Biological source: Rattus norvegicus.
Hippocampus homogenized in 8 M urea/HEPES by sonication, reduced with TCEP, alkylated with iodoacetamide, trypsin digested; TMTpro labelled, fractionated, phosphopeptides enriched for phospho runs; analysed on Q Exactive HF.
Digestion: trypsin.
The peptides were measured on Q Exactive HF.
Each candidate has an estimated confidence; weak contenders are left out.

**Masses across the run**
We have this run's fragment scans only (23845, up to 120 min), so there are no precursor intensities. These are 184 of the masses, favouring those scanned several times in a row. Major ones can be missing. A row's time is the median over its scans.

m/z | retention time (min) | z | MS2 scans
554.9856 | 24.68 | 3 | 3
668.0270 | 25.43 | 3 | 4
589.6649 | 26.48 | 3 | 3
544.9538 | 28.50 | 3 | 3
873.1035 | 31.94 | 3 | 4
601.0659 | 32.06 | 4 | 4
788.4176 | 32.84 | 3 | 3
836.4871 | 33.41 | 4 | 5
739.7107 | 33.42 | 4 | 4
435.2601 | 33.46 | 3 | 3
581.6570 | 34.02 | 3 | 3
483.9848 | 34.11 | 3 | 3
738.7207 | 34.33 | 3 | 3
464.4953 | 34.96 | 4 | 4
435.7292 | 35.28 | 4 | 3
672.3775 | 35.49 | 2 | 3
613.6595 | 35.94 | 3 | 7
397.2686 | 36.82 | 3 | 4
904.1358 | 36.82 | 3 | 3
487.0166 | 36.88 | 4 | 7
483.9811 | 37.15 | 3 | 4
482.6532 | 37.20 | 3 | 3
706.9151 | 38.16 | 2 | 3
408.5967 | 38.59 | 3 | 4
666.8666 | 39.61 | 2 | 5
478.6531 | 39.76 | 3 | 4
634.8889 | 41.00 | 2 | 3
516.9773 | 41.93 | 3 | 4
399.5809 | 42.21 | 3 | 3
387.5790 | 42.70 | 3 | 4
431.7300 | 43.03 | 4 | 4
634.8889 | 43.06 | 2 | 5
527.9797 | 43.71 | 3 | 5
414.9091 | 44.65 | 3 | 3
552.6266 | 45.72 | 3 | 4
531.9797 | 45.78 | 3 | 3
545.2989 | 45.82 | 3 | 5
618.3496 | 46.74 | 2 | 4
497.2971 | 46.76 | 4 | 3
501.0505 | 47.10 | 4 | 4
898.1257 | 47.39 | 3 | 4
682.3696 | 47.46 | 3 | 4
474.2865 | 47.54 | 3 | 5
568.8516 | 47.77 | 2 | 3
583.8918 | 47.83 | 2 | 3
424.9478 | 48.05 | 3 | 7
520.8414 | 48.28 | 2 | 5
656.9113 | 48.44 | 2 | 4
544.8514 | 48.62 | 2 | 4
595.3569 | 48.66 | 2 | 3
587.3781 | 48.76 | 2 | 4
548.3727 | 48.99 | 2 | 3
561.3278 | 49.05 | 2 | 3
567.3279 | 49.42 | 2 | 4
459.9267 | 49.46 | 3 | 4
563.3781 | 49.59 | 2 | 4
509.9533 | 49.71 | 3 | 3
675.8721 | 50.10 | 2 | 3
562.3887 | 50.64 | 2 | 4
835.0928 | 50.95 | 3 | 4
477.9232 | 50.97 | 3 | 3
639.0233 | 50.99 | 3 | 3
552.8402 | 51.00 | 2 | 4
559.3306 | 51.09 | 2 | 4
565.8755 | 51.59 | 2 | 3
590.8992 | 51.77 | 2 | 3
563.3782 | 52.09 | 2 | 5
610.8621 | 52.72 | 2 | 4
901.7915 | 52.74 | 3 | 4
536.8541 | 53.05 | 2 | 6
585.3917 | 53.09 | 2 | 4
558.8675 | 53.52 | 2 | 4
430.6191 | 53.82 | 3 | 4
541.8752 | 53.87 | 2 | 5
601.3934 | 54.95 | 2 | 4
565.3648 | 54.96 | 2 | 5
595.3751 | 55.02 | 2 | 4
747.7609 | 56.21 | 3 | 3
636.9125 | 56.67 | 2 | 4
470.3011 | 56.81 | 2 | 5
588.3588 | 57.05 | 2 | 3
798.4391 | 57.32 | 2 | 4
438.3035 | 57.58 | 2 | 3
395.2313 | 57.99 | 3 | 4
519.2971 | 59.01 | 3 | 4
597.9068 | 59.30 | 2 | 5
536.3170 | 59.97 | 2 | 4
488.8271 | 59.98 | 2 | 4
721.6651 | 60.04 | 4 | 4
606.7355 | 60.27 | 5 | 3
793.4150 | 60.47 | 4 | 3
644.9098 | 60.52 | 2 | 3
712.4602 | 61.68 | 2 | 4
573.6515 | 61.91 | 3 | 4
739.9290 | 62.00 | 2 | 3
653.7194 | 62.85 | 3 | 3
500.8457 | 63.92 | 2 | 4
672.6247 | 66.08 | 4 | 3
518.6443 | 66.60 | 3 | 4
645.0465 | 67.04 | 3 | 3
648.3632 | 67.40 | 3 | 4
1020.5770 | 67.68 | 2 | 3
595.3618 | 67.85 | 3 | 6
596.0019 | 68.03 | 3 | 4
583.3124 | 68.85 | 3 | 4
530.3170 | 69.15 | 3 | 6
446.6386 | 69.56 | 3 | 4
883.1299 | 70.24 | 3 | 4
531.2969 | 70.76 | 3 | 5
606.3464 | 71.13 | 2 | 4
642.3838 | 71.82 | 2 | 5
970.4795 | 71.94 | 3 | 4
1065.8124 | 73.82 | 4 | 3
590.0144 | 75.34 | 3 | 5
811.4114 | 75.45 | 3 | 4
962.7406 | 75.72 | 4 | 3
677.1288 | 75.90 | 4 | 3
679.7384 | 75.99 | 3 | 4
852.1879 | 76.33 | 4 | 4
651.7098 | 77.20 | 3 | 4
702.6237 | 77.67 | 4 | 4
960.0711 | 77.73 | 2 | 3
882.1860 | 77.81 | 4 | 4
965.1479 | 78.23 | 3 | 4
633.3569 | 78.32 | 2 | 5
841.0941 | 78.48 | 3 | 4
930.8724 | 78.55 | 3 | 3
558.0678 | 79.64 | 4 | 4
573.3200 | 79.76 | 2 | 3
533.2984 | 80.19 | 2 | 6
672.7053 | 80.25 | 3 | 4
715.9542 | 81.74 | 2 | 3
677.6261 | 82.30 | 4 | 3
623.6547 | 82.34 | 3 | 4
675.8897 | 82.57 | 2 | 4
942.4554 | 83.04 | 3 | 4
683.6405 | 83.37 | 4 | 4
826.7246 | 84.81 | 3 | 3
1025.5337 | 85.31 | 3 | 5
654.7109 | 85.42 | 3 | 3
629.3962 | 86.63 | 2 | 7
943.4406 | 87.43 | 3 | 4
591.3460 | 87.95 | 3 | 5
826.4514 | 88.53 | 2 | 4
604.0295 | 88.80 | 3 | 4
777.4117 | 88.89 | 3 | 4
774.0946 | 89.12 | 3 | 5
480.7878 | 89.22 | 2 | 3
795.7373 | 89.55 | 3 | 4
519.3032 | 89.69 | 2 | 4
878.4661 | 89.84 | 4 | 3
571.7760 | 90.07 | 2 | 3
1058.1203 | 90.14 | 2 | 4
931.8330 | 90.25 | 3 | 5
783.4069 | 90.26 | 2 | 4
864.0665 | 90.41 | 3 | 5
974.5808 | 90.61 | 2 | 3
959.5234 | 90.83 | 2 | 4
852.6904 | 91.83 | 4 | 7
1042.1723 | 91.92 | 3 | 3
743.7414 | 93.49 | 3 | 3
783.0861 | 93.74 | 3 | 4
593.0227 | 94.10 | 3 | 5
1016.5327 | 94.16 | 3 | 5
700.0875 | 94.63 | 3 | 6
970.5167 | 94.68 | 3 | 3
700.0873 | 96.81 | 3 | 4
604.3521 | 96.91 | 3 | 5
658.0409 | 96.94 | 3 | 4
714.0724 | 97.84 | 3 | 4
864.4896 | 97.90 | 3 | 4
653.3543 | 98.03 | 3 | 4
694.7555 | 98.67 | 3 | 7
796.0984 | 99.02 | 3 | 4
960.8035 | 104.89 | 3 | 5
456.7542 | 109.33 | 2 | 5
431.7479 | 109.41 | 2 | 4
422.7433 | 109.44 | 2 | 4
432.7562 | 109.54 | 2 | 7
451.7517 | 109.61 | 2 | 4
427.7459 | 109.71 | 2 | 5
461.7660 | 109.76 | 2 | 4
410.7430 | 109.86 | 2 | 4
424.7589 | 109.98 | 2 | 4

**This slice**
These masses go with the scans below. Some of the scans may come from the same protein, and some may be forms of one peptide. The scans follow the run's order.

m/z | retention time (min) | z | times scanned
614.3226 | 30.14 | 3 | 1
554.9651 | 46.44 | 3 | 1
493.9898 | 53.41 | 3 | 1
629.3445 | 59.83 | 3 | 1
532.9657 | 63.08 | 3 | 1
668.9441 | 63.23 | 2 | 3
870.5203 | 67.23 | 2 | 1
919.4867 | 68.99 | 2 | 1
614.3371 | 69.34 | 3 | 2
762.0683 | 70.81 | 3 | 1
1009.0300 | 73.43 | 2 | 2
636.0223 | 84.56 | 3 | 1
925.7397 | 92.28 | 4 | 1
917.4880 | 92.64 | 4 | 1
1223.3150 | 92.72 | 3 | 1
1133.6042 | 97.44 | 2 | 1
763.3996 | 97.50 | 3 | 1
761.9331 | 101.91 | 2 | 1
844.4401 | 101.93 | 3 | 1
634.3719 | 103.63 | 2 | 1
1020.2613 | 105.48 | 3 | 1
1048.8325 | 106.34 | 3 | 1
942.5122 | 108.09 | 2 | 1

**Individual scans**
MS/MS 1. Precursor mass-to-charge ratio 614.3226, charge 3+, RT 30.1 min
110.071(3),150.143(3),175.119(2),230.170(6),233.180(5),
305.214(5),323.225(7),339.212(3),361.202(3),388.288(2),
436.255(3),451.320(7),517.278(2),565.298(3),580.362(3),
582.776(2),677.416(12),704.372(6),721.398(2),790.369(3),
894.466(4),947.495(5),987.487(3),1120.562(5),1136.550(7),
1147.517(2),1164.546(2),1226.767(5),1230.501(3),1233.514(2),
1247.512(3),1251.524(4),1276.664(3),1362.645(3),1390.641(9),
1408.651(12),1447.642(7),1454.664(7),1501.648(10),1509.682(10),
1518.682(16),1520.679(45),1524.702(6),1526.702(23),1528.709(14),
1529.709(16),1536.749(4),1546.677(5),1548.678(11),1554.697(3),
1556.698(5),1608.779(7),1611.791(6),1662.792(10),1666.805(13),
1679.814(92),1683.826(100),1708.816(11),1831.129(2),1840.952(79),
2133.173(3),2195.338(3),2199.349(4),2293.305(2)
Fragment annotation:
451.320: y1
580.362: y2
677.416: y3
339.212: y3++
894.466: y5
1120.562: y7
1276.664: y8
436.255: b1
565.298: b2
721.398: b3
361.202: b3++
947.495: b5
1164.546: b7
582.776: b7++
1390.641: b9
704.372: b3-NH3
987.487: b6-NH3
1147.517: b7-NH3
1136.550: a7
1362.645: a9
1840.952: precursor
305.214: cleaved tag
Peptide: (tmtpro)-MERPEGC(cam)PEK(tmtpro) - good, 90%

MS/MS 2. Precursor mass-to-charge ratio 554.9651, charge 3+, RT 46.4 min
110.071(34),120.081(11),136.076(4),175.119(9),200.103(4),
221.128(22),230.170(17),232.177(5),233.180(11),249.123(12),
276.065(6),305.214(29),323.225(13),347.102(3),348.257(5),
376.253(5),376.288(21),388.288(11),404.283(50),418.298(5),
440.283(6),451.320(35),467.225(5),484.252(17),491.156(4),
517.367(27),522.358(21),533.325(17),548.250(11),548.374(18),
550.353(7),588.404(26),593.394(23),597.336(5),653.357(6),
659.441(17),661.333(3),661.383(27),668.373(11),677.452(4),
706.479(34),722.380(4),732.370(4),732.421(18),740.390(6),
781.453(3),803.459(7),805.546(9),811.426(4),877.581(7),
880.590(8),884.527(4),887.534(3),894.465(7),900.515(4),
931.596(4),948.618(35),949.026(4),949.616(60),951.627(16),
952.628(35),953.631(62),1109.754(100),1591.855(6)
Fragment annotation:
175.119: y1
548.250: y4
661.333: y5
732.370: y6
404.283: b1
533.325: b2
661.383: b3
732.421: b4
803.459: b5
484.252: y4-CH4SO
597.336: y5-CH4SO
668.373: y6-CH4SO
376.288: a1
305.214: cleaved tag
Peptide: (tmtpro)-VEQAAQAIPM(ox)ER - firm, 99%

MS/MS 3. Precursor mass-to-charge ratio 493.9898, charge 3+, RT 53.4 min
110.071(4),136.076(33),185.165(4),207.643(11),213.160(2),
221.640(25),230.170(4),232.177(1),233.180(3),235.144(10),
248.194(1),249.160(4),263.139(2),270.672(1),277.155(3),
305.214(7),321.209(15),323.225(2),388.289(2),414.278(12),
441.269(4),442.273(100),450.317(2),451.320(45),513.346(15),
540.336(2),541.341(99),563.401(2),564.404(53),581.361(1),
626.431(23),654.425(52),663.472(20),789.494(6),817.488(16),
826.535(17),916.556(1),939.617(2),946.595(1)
Fragment annotation:
451.320: y1
564.404: y2
663.472: y3
826.535: y4
939.617: y5
442.273: b1
221.640: b1++
541.341: b2
654.425: b3
817.488: b4
916.556: b5
414.278: a1
513.346: a2
626.431: a3
789.494: a4
185.165: VI-CO internal
213.160: VI internal
235.144: YV-CO internal
249.160: IY-CO internal
263.139: YV internal
277.155: IY internal
110.071: imm H
136.076: imm Y
305.214: cleaved tag
Peptide: (tmtpro)-HVIYVLK(tmtpro) - firm, 99%

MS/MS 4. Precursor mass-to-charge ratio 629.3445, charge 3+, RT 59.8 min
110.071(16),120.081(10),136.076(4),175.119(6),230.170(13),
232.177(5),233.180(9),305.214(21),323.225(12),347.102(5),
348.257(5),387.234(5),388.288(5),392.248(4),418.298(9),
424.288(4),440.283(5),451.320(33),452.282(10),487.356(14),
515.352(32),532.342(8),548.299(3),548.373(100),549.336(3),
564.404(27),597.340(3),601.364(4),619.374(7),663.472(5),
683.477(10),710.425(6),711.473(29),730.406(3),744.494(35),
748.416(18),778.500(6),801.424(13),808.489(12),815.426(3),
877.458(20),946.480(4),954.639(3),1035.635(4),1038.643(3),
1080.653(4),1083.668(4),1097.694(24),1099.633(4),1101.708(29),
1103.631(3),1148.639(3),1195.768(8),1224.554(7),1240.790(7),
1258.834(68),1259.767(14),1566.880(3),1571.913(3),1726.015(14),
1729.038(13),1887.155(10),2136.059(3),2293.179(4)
Fragment annotation:
451.320: y1
564.404: y2
663.472: y3
778.500: y4
418.298: b1
532.342: b2
619.374: b3
748.416: b4
877.458: b5
601.364: b3-H2O
730.406: b4-H2O
305.214: cleaved tag
Peptide: (tmtpro)-LNSEEC(cam)ADVLK(tmtpro) - firm, 99%

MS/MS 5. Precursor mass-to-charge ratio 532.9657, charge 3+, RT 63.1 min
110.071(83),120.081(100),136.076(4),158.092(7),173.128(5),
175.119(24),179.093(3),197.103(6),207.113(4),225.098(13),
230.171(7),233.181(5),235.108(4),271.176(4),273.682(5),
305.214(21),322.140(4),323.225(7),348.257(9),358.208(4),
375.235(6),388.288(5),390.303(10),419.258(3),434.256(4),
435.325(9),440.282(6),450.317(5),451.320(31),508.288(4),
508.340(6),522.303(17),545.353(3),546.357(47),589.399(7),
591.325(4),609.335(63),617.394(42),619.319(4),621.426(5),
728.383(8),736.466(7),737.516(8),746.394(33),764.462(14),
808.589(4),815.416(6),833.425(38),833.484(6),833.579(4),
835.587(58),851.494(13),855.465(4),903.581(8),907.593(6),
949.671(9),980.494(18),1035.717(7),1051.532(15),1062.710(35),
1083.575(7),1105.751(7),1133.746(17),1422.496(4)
Fragment annotation:
175.119: y1
375.235: y3
522.303: y4
609.335: y5
746.394: y6
833.425: y7
980.494: y8
1051.532: y9
546.357: b2
617.394: b3
764.462: b4
851.494: b5
158.092: y1-NH3
271.176: y2-NH3
358.208: y3-NH3
591.325: y5-H2O
728.383: y6-H2O
815.416: y7-H2O
833.484: b5-H2O
390.303: a1
589.399: a3
736.466: a4
197.103: SH-CO internal
207.113: FS-CO internal
225.098: SH internal
235.108: FS internal
322.140: SFS internal
110.071: imm H
120.081: imm F
305.214: cleaved tag
Peptide: (tmtpro)-LQAFSHSFSIR - firm, 99%

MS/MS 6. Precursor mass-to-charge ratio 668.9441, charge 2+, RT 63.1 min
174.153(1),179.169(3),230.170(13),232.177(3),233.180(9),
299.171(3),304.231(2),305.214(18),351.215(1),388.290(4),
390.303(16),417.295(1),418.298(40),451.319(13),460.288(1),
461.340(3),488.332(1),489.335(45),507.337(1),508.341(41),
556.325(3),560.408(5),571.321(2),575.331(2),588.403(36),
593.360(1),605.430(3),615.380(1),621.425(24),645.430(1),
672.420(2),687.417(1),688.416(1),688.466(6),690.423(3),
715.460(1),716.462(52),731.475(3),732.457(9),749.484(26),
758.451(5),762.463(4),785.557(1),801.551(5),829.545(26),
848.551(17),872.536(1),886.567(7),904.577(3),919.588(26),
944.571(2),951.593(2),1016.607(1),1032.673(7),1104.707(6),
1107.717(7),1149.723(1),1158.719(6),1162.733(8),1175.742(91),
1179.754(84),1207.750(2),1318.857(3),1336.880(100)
Fragment annotation:
451.319: y1
508.341: y2
621.425: y3
749.484: y4
848.551: y5
919.588: y6
418.298: b1
489.335: b2
588.403: b3
716.462: b4
829.545: b5
886.567: b6
731.475: y4-H2O
732.457: y4-NH3
390.303: a1
461.340: a2
560.408: a3
688.466: a4
801.551: a5
1336.880: precursor
299.171: AVQ internal
305.214: cleaved tag
Peptide: (tmtpro)-LAVQIGK(tmtpro) - firm, 99%

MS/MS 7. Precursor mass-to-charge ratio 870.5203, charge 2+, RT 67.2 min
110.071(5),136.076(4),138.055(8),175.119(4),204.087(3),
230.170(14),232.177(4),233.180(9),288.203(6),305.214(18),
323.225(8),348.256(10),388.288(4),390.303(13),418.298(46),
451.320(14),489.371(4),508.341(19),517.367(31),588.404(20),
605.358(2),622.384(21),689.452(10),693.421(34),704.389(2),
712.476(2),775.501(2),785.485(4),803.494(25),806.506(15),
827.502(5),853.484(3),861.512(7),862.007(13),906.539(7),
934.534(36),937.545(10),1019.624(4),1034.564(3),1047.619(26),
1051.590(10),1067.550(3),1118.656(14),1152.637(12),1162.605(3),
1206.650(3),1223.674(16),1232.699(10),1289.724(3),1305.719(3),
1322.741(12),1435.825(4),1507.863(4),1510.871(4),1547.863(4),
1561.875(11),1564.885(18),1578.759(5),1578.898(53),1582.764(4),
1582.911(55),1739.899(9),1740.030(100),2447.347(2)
Fragment annotation:
451.320: y1
508.341: y2
622.384: y3
693.421: y4
806.506: y5
937.545: y6
1051.590: y7
1152.637: y8
1223.674: y9
1322.741: y10
418.298: b1
517.367: b2
588.404: b3
689.452: b4
803.494: b5
934.534: b6
1047.619: b7
1118.656: b8
1232.699: b9
1289.724: b10
605.358: y3-NH3
1034.564: y7-NH3
1206.650: y9-NH3
1305.719: y10-NH3
785.485: b5-H2O
390.303: a1
489.371: a2
775.501: a5
906.539: a6
1019.624: a7
861.512: precursor-H2O++
862.007: precursor-NH3++
1740.030: precursor
305.214: cleaved tag
Peptide: (tmtpro)-LVATNMIANGK(tmtpro) - firm, 99%

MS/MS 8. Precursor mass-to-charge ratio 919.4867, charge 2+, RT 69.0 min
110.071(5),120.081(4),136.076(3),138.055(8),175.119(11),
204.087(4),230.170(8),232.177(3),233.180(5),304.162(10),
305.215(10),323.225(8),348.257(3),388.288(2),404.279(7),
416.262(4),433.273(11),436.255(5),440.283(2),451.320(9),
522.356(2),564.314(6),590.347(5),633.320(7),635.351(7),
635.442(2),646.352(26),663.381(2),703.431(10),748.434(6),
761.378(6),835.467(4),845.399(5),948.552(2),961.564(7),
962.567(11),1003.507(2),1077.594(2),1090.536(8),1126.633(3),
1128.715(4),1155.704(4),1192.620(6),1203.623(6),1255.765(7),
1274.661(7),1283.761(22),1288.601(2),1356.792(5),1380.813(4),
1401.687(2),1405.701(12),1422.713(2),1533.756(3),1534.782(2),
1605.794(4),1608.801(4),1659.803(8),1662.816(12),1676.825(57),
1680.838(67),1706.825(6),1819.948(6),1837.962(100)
Fragment annotation:
175.119: y1
416.262: y3
646.352: y5
761.378: y6
1003.507: y8
1090.536: y9
1203.623: y10
1274.661: y11
1405.701: y12
433.273: b1
564.314: b2
635.351: b3
748.434: b4
835.467: b5
948.552: b6
1077.594: b7
1192.620: b8
1422.713: b10
1837.962: precursor
305.215: cleaved tag
Peptide: (tmtpro)-QMALSLEDTELQR - firm, 99%

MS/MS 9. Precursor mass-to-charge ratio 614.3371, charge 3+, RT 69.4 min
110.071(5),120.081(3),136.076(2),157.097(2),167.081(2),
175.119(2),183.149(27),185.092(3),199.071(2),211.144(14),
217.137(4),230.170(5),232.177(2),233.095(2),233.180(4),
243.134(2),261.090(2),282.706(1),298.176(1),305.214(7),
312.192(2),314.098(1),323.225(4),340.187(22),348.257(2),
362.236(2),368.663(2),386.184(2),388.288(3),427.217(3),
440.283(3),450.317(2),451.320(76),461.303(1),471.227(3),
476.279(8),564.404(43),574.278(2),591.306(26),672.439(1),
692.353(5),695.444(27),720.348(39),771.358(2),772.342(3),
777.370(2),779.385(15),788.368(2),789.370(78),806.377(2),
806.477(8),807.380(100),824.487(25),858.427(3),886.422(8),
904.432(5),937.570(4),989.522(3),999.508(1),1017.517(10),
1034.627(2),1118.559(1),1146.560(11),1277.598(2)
Fragment annotation:
451.320: y1
564.404: y2
282.706: y2++
695.444: y3
824.487: y4
937.570: y5
1034.627: y6
362.236: b1
476.279: b2
591.306: b3
720.348: b4
807.380: b5
904.432: b6
1017.517: b7
1146.560: b8
1277.598: b9
806.477: y4-H2O
574.278: b3-NH3
789.370: b5-H2O
886.422: b6-H2O
999.508: b7-H2O
692.353: a4
779.385: a5
989.522: a7
1118.559: a8
157.097: SP-CO internal
167.081: SP-H2O internal
183.149: PI-CO internal
185.092: SP internal
211.144: PI internal
233.095: EM-CO internal
243.134: IE internal
261.090: EM internal
298.176: SPI internal
340.187: PIE internal
427.217: ESPI internal
471.227: PIEM internal
305.214: cleaved tag
Peptide: (tmtpro)-GNDESPIEMIK(tmtpro) - firm, 99%

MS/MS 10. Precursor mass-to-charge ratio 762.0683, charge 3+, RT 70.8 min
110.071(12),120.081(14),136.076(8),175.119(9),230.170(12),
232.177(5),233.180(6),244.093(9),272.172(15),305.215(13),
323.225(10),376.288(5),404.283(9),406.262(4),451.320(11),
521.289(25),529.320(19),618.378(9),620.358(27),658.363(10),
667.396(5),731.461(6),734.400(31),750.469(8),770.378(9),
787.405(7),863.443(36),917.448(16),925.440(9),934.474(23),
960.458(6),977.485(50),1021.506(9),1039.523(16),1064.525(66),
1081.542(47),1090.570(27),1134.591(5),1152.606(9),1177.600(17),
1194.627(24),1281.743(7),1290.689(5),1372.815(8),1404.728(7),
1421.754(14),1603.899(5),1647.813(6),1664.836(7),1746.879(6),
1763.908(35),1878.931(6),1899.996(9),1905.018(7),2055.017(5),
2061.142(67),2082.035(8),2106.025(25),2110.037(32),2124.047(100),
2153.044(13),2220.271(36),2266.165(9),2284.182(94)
Fragment annotation:
175.119: y1
272.172: y2
529.320: y4
658.363: y5
787.405: y6
934.474: y7
1081.542: y8
1194.627: y9
1421.754: y11
1664.836: y13
1763.908: y14
1878.931: y15
406.262: b1
521.289: b2
620.358: b3
734.400: b4
863.443: b5
977.485: b6
1090.570: b7
770.378: y6-NH3
917.448: y7-NH3
1064.525: y8-NH3
1177.600: y9-NH3
1290.689: y10-NH3
1404.728: y11-NH3
1647.813: y13-NH3
1746.879: y14-NH3
960.458: b6-NH3
2284.182: precursor
244.093: NE internal
120.081: imm F
305.215: cleaved tag
Peptide: (tmtpro)-TDVNENLIFFEETRPR - firm, 99%

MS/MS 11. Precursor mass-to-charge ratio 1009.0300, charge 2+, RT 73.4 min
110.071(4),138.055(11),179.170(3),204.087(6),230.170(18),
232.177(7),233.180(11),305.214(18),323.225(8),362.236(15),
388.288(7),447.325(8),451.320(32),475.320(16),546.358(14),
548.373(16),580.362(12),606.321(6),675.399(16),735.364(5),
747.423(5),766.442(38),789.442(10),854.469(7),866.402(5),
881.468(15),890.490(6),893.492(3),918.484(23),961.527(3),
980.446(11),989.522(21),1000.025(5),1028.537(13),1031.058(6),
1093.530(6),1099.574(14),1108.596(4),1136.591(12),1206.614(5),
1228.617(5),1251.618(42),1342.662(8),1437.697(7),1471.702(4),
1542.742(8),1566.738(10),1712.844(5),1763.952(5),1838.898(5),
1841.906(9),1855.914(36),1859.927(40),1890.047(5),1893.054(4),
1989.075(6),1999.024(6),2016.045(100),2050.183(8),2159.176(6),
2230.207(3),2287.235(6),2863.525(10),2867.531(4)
Fragment annotation:
451.320: y1
580.362: y2
766.442: y3
881.468: y4
1028.537: y5
1099.574: y6
1228.617: y7
1342.662: y8
1471.702: y9
1542.742: y10
362.236: b1
475.320: b2
546.358: b3
675.399: b4
789.442: b5
918.484: b6
989.522: b7
1136.591: b8
1251.618: b9
1437.697: b10
1566.738: b11
447.325: a2
890.490: a6
961.527: a7
1108.596: a8
1000.025: precursor-H2O++
305.214: cleaved tag
Peptide: (tmtpro)-GIAENEAFDWEK(tmtpro) - firm, 99%

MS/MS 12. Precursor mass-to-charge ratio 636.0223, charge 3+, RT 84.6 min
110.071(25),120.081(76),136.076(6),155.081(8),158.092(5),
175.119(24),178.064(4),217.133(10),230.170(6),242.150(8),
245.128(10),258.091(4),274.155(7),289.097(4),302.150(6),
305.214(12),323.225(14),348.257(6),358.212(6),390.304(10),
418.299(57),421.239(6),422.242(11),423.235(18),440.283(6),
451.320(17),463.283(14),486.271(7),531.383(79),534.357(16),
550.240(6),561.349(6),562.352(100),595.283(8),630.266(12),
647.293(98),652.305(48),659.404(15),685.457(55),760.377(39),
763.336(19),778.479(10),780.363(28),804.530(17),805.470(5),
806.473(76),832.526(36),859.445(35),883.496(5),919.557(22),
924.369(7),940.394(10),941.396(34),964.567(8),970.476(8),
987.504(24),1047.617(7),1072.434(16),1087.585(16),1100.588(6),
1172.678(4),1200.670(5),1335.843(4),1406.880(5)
Fragment annotation:
175.119: y1
550.240: y4
647.293: y5
760.377: y6
859.445: y7
987.504: y8
1100.588: y9
463.283: b2
562.352: b3
659.404: b4
806.473: b5
919.557: b6
1047.617: b7
158.092: y1-NH3
630.266: y5-NH3
970.476: y8-NH3
534.357: a3
778.479: a5
217.133: PF-CO internal
242.150: LQ internal
245.128: PF internal
258.091: PC(cam) internal
358.212: PFL internal
486.271: PFLQ internal
120.081: imm F
305.214: cleaved tag
Peptide: (tmtpro)-TGVPFLQVIPC(cam)SQR - firm, 99%
Apparently also in the isolation window: (tmtpro)-IIPGFMC(cam)QGGDFTR [z=3] - y3 423.235, b2 531.383, y5 595.283, y6 652.305, b4 685.457, y7 780.363, b5 832.526, y8 940.394

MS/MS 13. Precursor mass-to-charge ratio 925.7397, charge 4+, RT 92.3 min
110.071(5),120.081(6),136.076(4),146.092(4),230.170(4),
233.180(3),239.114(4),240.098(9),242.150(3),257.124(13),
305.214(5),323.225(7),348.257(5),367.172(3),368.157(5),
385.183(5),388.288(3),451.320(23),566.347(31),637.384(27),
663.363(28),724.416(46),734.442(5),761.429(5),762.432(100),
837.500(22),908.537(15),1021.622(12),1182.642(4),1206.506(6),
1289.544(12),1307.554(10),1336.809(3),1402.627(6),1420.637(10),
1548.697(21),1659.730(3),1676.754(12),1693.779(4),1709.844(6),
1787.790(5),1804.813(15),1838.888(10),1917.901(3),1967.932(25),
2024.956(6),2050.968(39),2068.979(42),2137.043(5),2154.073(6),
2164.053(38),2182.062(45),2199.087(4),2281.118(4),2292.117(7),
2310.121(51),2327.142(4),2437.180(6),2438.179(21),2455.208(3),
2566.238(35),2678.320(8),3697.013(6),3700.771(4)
Fragment annotation:
451.320: y1
566.347: y2
637.384: y3
724.416: y4
837.500: y5
908.537: y6
1021.622: y7
663.363: b4
762.432: b5
1709.844: b13
1838.888: b14
1967.932: b15
2068.979: b16
2182.062: b17
2310.121: b18
2438.179: b19
2566.238: b20
2050.968: b16-H2O
2164.053: b17-H2O
2292.117: b18-H2O
734.442: a5
2154.073: a17
242.150: IQ internal
257.124: QQ internal
385.183: QQQ internal
110.071: imm H
305.214: cleaved tag
Peptide: (tmtpro)-SEAAVPPWVESHDEETIQQQILALSADK(tmtpro) - firm, 99%

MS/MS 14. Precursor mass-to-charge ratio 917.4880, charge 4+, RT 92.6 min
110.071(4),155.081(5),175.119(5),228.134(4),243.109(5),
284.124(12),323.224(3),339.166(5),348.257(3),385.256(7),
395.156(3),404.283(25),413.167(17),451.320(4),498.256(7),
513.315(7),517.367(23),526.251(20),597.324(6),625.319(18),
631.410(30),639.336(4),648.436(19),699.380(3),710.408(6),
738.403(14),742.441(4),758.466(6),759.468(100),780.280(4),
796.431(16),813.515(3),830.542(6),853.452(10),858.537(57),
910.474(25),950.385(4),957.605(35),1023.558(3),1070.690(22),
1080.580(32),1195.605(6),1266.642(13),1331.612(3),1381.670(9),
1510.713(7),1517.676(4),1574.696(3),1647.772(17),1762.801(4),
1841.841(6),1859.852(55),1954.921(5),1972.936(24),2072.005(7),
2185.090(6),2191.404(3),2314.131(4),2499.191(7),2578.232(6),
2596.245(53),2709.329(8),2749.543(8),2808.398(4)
Fragment annotation:
175.119: y1
385.256: y3
513.315: y4
699.380: y6
796.431: y7
853.452: y8
910.474: y9
1023.558: y10
1080.580: y11
1195.605: y12
1266.642: y13
1381.670: y14
1510.713: y15
1647.772: y16
1762.801: y17
1859.852: y18
1972.936: y19
2072.005: y20
2185.090: y21
2314.131: y22
404.283: b1
517.367: b2
631.410: b3
759.468: b4
858.537: b5
957.605: b6
1070.690: b7
1841.841: y18-H2O
1954.921: y19-H2O
742.441: b4-NH3
830.542: a5
155.081: PG internal
228.134: LN internal
243.109: NQ internal
284.124: PGE internal
413.167: PGEE internal
526.251: PGEEL internal
625.319: PGEELV internal
110.071: imm H
Peptide: (tmtpro)-VLNQVVLPGEELVLPDHEDADGLGGPGEQPLR - firm, 99%

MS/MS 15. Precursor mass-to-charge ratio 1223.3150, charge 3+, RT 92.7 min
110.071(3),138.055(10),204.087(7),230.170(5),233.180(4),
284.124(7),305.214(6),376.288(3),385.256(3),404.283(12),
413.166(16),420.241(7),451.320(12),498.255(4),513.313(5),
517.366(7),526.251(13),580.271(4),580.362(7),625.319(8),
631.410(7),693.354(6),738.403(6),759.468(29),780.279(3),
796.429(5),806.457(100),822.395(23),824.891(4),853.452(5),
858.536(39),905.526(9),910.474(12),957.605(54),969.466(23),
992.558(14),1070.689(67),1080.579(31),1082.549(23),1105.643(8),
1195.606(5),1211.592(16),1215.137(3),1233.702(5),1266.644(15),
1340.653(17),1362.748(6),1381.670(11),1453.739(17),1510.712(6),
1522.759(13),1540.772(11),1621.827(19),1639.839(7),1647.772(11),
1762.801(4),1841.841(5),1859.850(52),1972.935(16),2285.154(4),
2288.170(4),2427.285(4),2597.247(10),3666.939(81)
Fragment annotation:
385.256: y3
513.313: y4
796.429: y7
853.452: y8
910.474: y9
1080.579: y11
1195.606: y12
1266.644: y13
1381.670: y14
1510.712: y15
1647.772: y16
1762.801: y17
1859.850: y18
1972.935: y19
2597.247: y25
404.283: b1
517.366: b2
631.410: b3
759.468: b4
858.536: b5
957.605: b6
1070.689: b7
1841.841: y18-H2O
376.288: a1
3666.939: precursor
284.124: PGE internal
413.166: PGEE internal
526.251: PGEEL internal
625.319: PGEELV internal
110.071: imm H
305.214: cleaved tag
Peptide: (tmtpro)-VLNQVVLPGEELVLPDHEDADGLGGPGEQPLR as its M+1 isotope - firm, 99%

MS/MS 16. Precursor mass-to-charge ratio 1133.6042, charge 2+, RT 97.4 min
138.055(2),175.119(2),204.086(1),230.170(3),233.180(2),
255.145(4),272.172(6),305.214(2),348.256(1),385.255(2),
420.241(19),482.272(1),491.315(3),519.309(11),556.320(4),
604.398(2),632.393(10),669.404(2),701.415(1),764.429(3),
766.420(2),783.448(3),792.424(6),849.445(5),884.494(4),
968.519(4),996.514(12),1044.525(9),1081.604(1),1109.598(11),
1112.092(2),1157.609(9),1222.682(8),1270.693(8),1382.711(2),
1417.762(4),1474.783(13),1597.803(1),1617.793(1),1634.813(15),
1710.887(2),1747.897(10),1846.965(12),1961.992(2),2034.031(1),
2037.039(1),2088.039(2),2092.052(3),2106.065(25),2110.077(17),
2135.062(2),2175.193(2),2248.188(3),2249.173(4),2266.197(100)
Fragment annotation:
175.119: y1
272.172: y2
385.255: y3
556.320: y5
669.404: y6
783.448: y7
884.494: y8
1044.525: y9
1157.609: y10
1270.693: y11
1417.762: y12
1474.783: y13
1634.813: y14
1747.897: y15
1846.965: y16
420.241: b1
519.309: b2
632.393: b3
792.424: b4
849.445: b5
996.514: b6
1109.598: b7
1222.682: b8
1382.711: b9
1597.803: b11
1710.887: b12
255.145: y2-NH3
482.272: y4-NH3
766.420: y7-NH3
1617.793: y14-NH3
491.315: a2
604.398: a3
764.429: a4
968.519: a6
1081.604: a7
2266.197: precursor
305.214: cleaved tag
Peptide: (tmtpro)-DVLC(cam)GFLLC(cam)TNIGNIPR - firm, 99%

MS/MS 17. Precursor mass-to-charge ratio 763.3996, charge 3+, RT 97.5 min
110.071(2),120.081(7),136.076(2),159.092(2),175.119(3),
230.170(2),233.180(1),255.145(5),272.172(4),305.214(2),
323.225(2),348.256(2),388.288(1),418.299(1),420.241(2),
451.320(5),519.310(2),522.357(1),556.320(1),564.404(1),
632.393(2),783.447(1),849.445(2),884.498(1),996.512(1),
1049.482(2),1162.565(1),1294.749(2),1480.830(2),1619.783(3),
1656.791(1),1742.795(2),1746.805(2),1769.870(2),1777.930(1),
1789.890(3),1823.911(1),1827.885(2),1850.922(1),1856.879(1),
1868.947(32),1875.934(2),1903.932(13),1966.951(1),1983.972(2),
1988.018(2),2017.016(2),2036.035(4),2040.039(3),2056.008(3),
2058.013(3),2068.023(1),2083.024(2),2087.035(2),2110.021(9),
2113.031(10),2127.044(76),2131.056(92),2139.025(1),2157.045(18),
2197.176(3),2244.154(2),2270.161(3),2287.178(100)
Fragment annotation: no assignments
Peptide: none found

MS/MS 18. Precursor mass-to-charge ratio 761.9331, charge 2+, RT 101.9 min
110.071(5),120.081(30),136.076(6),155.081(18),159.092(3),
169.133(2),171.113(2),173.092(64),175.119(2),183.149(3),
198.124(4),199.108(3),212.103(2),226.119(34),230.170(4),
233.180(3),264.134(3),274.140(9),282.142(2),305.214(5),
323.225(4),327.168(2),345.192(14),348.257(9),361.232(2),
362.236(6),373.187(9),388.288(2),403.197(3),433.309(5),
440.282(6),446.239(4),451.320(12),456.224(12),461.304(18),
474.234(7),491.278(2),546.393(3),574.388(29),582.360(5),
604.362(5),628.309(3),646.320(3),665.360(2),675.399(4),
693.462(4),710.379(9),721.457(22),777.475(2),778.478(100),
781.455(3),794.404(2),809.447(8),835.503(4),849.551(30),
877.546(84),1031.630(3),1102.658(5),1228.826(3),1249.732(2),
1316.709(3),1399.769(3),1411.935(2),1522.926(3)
Fragment annotation:
173.092: y2
274.140: y3
646.320: y7
362.236: b1
461.304: b2
574.388: b3
721.457: b4
778.478: b5
877.546: b6
1031.630: b8
1102.658: b9
1249.732: b10
155.081: y2-H2O
403.197: y4-H2O
474.234: y5-H2O
628.309: y7-H2O
433.309: a2
546.393: a3
693.462: a4
849.551: a6
171.113: TP-CO internal
199.108: TP internal
226.119: PGA internal
373.187: PGAF internal
120.081: imm F
305.214: cleaved tag
Peptide: (tmtpro)-GVLFGVPGAFTPG - firm, 99%

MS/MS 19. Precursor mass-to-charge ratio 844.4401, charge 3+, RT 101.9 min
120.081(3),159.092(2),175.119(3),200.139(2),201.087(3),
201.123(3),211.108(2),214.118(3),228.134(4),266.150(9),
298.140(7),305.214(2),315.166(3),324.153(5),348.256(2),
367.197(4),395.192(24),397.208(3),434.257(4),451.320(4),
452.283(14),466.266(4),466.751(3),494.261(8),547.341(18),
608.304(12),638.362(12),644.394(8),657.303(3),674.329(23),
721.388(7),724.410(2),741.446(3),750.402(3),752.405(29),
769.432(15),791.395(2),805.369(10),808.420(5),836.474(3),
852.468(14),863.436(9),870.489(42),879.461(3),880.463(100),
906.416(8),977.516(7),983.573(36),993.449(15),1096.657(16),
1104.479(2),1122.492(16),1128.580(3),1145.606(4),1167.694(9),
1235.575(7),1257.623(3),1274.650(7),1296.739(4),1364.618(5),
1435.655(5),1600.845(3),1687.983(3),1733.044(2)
Fragment annotation:
175.119: y1
674.329: y5
805.369: y6
906.416: y7
993.449: y8
1122.492: y9
1235.575: y10
1364.618: y11
1435.655: y12
434.257: b1
547.341: b2
644.394: b3
741.446: b4
870.489: b5
983.573: b6
1096.657: b7
1167.694: b8
1296.739: b9
657.303: y5-NH3
1104.479: y9-H2O
201.087: AE internal
324.153: PPE internal
305.214: cleaved tag
Peptide: (tmtpro)-ELPPELLAEIESTMPLC(cam)ER - firm, 99%

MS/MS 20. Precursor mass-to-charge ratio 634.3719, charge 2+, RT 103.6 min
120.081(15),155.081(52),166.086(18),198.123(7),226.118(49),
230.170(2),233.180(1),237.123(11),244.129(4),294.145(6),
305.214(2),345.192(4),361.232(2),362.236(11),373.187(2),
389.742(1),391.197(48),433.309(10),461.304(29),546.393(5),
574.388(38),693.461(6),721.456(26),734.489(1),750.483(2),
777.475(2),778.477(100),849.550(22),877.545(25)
Relative to scan 18, this peptide measures about 255.12 Da lighter. The peaks in common include that scan's b1, b2, b3, b4, b5 and b6. Shifted by that mass: scan 18's y7 to 391.197 (y4 here).
Fragment annotation:
166.086: y1
237.123: y2
294.145: y3
391.197: y4
362.236: b1
461.304: b2
574.388: b3
721.456: b4
778.477: b5
877.545: b6
373.187: y4-H2O
433.309: a2
546.393: a3
693.461: a4
750.483: a5
849.550: a6
155.081: PG internal
226.118: PGA internal
120.081: imm F
305.214: cleaved tag
Peptide: (tmtpro)-GVLFGVPGAF - firm, 99%

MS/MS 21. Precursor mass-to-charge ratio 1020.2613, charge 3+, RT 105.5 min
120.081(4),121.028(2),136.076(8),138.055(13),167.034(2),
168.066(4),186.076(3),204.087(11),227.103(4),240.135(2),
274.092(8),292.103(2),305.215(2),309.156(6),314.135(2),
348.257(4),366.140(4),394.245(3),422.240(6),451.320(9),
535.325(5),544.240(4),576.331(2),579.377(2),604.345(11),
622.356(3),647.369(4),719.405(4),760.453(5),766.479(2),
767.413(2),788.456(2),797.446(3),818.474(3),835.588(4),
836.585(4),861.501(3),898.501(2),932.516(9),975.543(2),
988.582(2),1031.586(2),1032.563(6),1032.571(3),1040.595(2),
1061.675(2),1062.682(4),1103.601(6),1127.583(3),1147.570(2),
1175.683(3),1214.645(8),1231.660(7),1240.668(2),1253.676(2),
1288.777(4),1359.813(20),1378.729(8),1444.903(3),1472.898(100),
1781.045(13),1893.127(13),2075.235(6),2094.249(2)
Fragment annotation:
836.585: b2
1062.682: b4
1288.777: b6
1359.813: b7
1472.898: b8
1781.045: b11
2094.249: b14
1444.903: a8
309.156: PPN internal
422.240: IPPN internal
535.325: PPNIL internal
622.356: PPNILS internal
136.076: imm Y
305.215: cleaved tag
Peptide: (tmtpro)-K(tmtpro)VPEPEAIPPNILSYLVTGISVN - good, 85%

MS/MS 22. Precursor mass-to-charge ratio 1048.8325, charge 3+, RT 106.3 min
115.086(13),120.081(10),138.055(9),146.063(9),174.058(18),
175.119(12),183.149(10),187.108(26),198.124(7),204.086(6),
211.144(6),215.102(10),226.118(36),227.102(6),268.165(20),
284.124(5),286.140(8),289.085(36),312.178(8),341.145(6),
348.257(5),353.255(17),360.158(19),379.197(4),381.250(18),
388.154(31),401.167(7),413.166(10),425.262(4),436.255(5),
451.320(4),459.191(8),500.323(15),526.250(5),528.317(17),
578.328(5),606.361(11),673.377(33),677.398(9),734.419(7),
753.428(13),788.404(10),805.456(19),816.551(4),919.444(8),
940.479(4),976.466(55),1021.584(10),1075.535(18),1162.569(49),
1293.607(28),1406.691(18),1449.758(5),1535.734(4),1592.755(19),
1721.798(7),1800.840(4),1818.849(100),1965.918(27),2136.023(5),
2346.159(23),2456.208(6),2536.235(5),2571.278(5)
Fragment annotation:
175.119: y1
312.178: y2
425.262: y3
673.377: y5
788.404: y6
919.444: y7
976.466: y8
1075.535: y9
1162.569: y10
1293.607: y11
1406.691: y12
1535.734: y13
1592.755: y14
1721.798: y15
1818.849: y16
1965.918: y17
2136.023: y19
2346.159: y21
2571.278: y23
174.058: b1
289.085: b2
388.154: b3
459.191: b4
1800.840: y16-H2O
2456.208: y22-H2O
146.063: a1
360.158: a3
183.149: PL-CO internal
187.108: SV internal
198.124: PQ-CO internal
211.144: PL internal
215.102: DV internal
226.118: PQ internal
227.102: PE internal
268.165: PLG internal
284.124: ADP internal
286.140: DVA internal
341.145: DPQ internal
381.250: PLGL internal
401.167: DVAD internal
413.166: PEGE internal
436.255: PQPL internal
526.250: PEGEL internal
528.317: PLGLF internal
606.361: PQPLGL internal
120.081: imm F
Peptide: (ac)-MDVADPQPLGLFPEGELMSVGMDTFIHR - firm, 99%

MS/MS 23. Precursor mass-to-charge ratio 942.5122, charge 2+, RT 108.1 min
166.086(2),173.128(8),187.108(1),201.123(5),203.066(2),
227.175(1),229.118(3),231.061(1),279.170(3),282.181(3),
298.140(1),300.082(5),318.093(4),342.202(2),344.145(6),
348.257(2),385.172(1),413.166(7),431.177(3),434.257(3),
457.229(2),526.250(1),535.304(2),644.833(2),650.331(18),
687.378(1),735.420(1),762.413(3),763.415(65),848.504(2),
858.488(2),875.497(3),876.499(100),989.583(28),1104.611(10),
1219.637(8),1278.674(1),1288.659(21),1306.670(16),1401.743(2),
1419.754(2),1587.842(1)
Fragment annotation:
166.086: y1
279.170: y2
434.257: b1
535.304: b2
650.331: b3
763.415: b4
876.499: b5
989.583: b6
1104.611: b7
1219.637: b8
1306.670: b9
1419.754: b10
858.488: b5-H2O
1288.659: b9-H2O
1401.743: b10-H2O
1587.842: b12-H2O
735.420: a4
848.504: a5
1278.674: a9
173.128: SL-CO internal
187.108: VS internal
201.123: SL internal
203.066: DS internal
227.175: LL internal
229.118: DL internal
231.061: DD internal
300.082: DDS-H2O internal
318.093: DDS internal
342.202: DLL internal
344.145: LDD internal
431.177: LDDS internal
457.229: LLDD internal
Peptide: (tmtpro)-ETDLLLDDSLVSLF - firm, 99%

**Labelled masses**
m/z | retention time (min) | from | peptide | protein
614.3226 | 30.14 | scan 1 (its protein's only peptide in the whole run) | (tmtpro)-MERPEGC(cam)PEK(tmtpro) | Abl1 (rests on one peptide)
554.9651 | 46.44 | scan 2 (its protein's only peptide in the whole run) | (tmtpro)-VEQAAQAIPM(ox)ER | Aplp1 (rests on one peptide)
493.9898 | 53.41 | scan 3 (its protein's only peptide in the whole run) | (tmtpro)-HVIYVLK(tmtpro) | Atat1 (rests on one peptide)
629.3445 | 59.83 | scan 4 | (tmtpro)-LNSEEC(cam)ADVLK(tmtpro) | Wdr11
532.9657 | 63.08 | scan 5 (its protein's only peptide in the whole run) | (tmtpro)-LQAFSHSFSIR | Tpd52 (rests on one peptide)
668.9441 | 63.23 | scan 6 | (tmtpro)-LAVQIGK(tmtpro) | Atp2b1 (or a close relative)
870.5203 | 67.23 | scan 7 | (tmtpro)-LVATNMIANGK(tmtpro) | Wdr11
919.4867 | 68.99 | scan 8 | (tmtpro)-QMALSLEDTELQR | Rtkn
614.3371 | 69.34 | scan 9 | (tmtpro)-GNDESPIEMIK(tmtpro) | Wdr11
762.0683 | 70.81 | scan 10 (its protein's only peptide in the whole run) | (tmtpro)-TDVNENLIFFEETRPR | Frmpd3 (rests on one peptide)
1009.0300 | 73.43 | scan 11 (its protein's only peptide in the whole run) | (tmtpro)-GIAENEAFDWEK(tmtpro) | Ttbk1 (rests on one peptide)
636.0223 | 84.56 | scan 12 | (tmtpro)-TGVPFLQVIPC(cam)SQR | Wdr11
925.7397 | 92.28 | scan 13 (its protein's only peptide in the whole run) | (tmtpro)-SEAAVPPWVESHDEETIQQQILALSADK(tmtpro) | Syap1 (rests on one peptide)
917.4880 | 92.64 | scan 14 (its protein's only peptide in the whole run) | (tmtpro)-VLNQVVLPGEELVLPDHEDADGLGGPGEQPLR | Exosc3 (rests on one peptide)
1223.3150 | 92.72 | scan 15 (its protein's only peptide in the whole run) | (tmtpro)-VLNQVVLPGEELVLPDHEDADGLGGPGEQPLR as its M+1 isotope | Exosc3 (rests on one peptide)
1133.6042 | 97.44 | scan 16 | (tmtpro)-DVLC(cam)GFLLC(cam)TNIGNIPR | Adam22
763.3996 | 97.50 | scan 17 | unlabelled | -
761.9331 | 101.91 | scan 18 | (tmtpro)-GVLFGVPGAFTPG | Prdx5
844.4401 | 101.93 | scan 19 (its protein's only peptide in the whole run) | (tmtpro)-ELPPELLAEIESTMPLC(cam)ER | Nipbl (rests on one peptide)
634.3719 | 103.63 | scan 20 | (tmtpro)-GVLFGVPGAF | Prdx5
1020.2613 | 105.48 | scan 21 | (tmtpro)-K(tmtpro)VPEPEAIPPNILSYLVTGISVN | Atp2b1
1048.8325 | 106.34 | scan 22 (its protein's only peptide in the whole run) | (ac)-MDVADPQPLGLFPEGELMSVGMDTFIHR | Stk11 (rests on one peptide)
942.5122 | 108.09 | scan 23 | (tmtpro)-ETDLLLDDSLVSLF | Prdx5

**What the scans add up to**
- Scans 4, 7, 9 and 12: 4 peptides of WD repeat domain 11 (Wdr11, A0A8I6ACB1). These scans cover residues 287-300, 565-575, 1052-1062 and 1100-1110 of its 1224 residues.
- Scans 6 and 21: 2 peptides of Plasma membrane calcium-transporting ATPase 1 (Atp2b1, P11505). These scans cover residues 369-375 and 499-521 of its 1220 residues. 1 of the peptides could also come from a close relative.
- Scans 18, 20 and 23: 3 peptides of Peroxiredoxin-5, mitochondrial (Prdx5, Q9R063). These scans cover residues 86-98 and 159-172 of its 213 residues.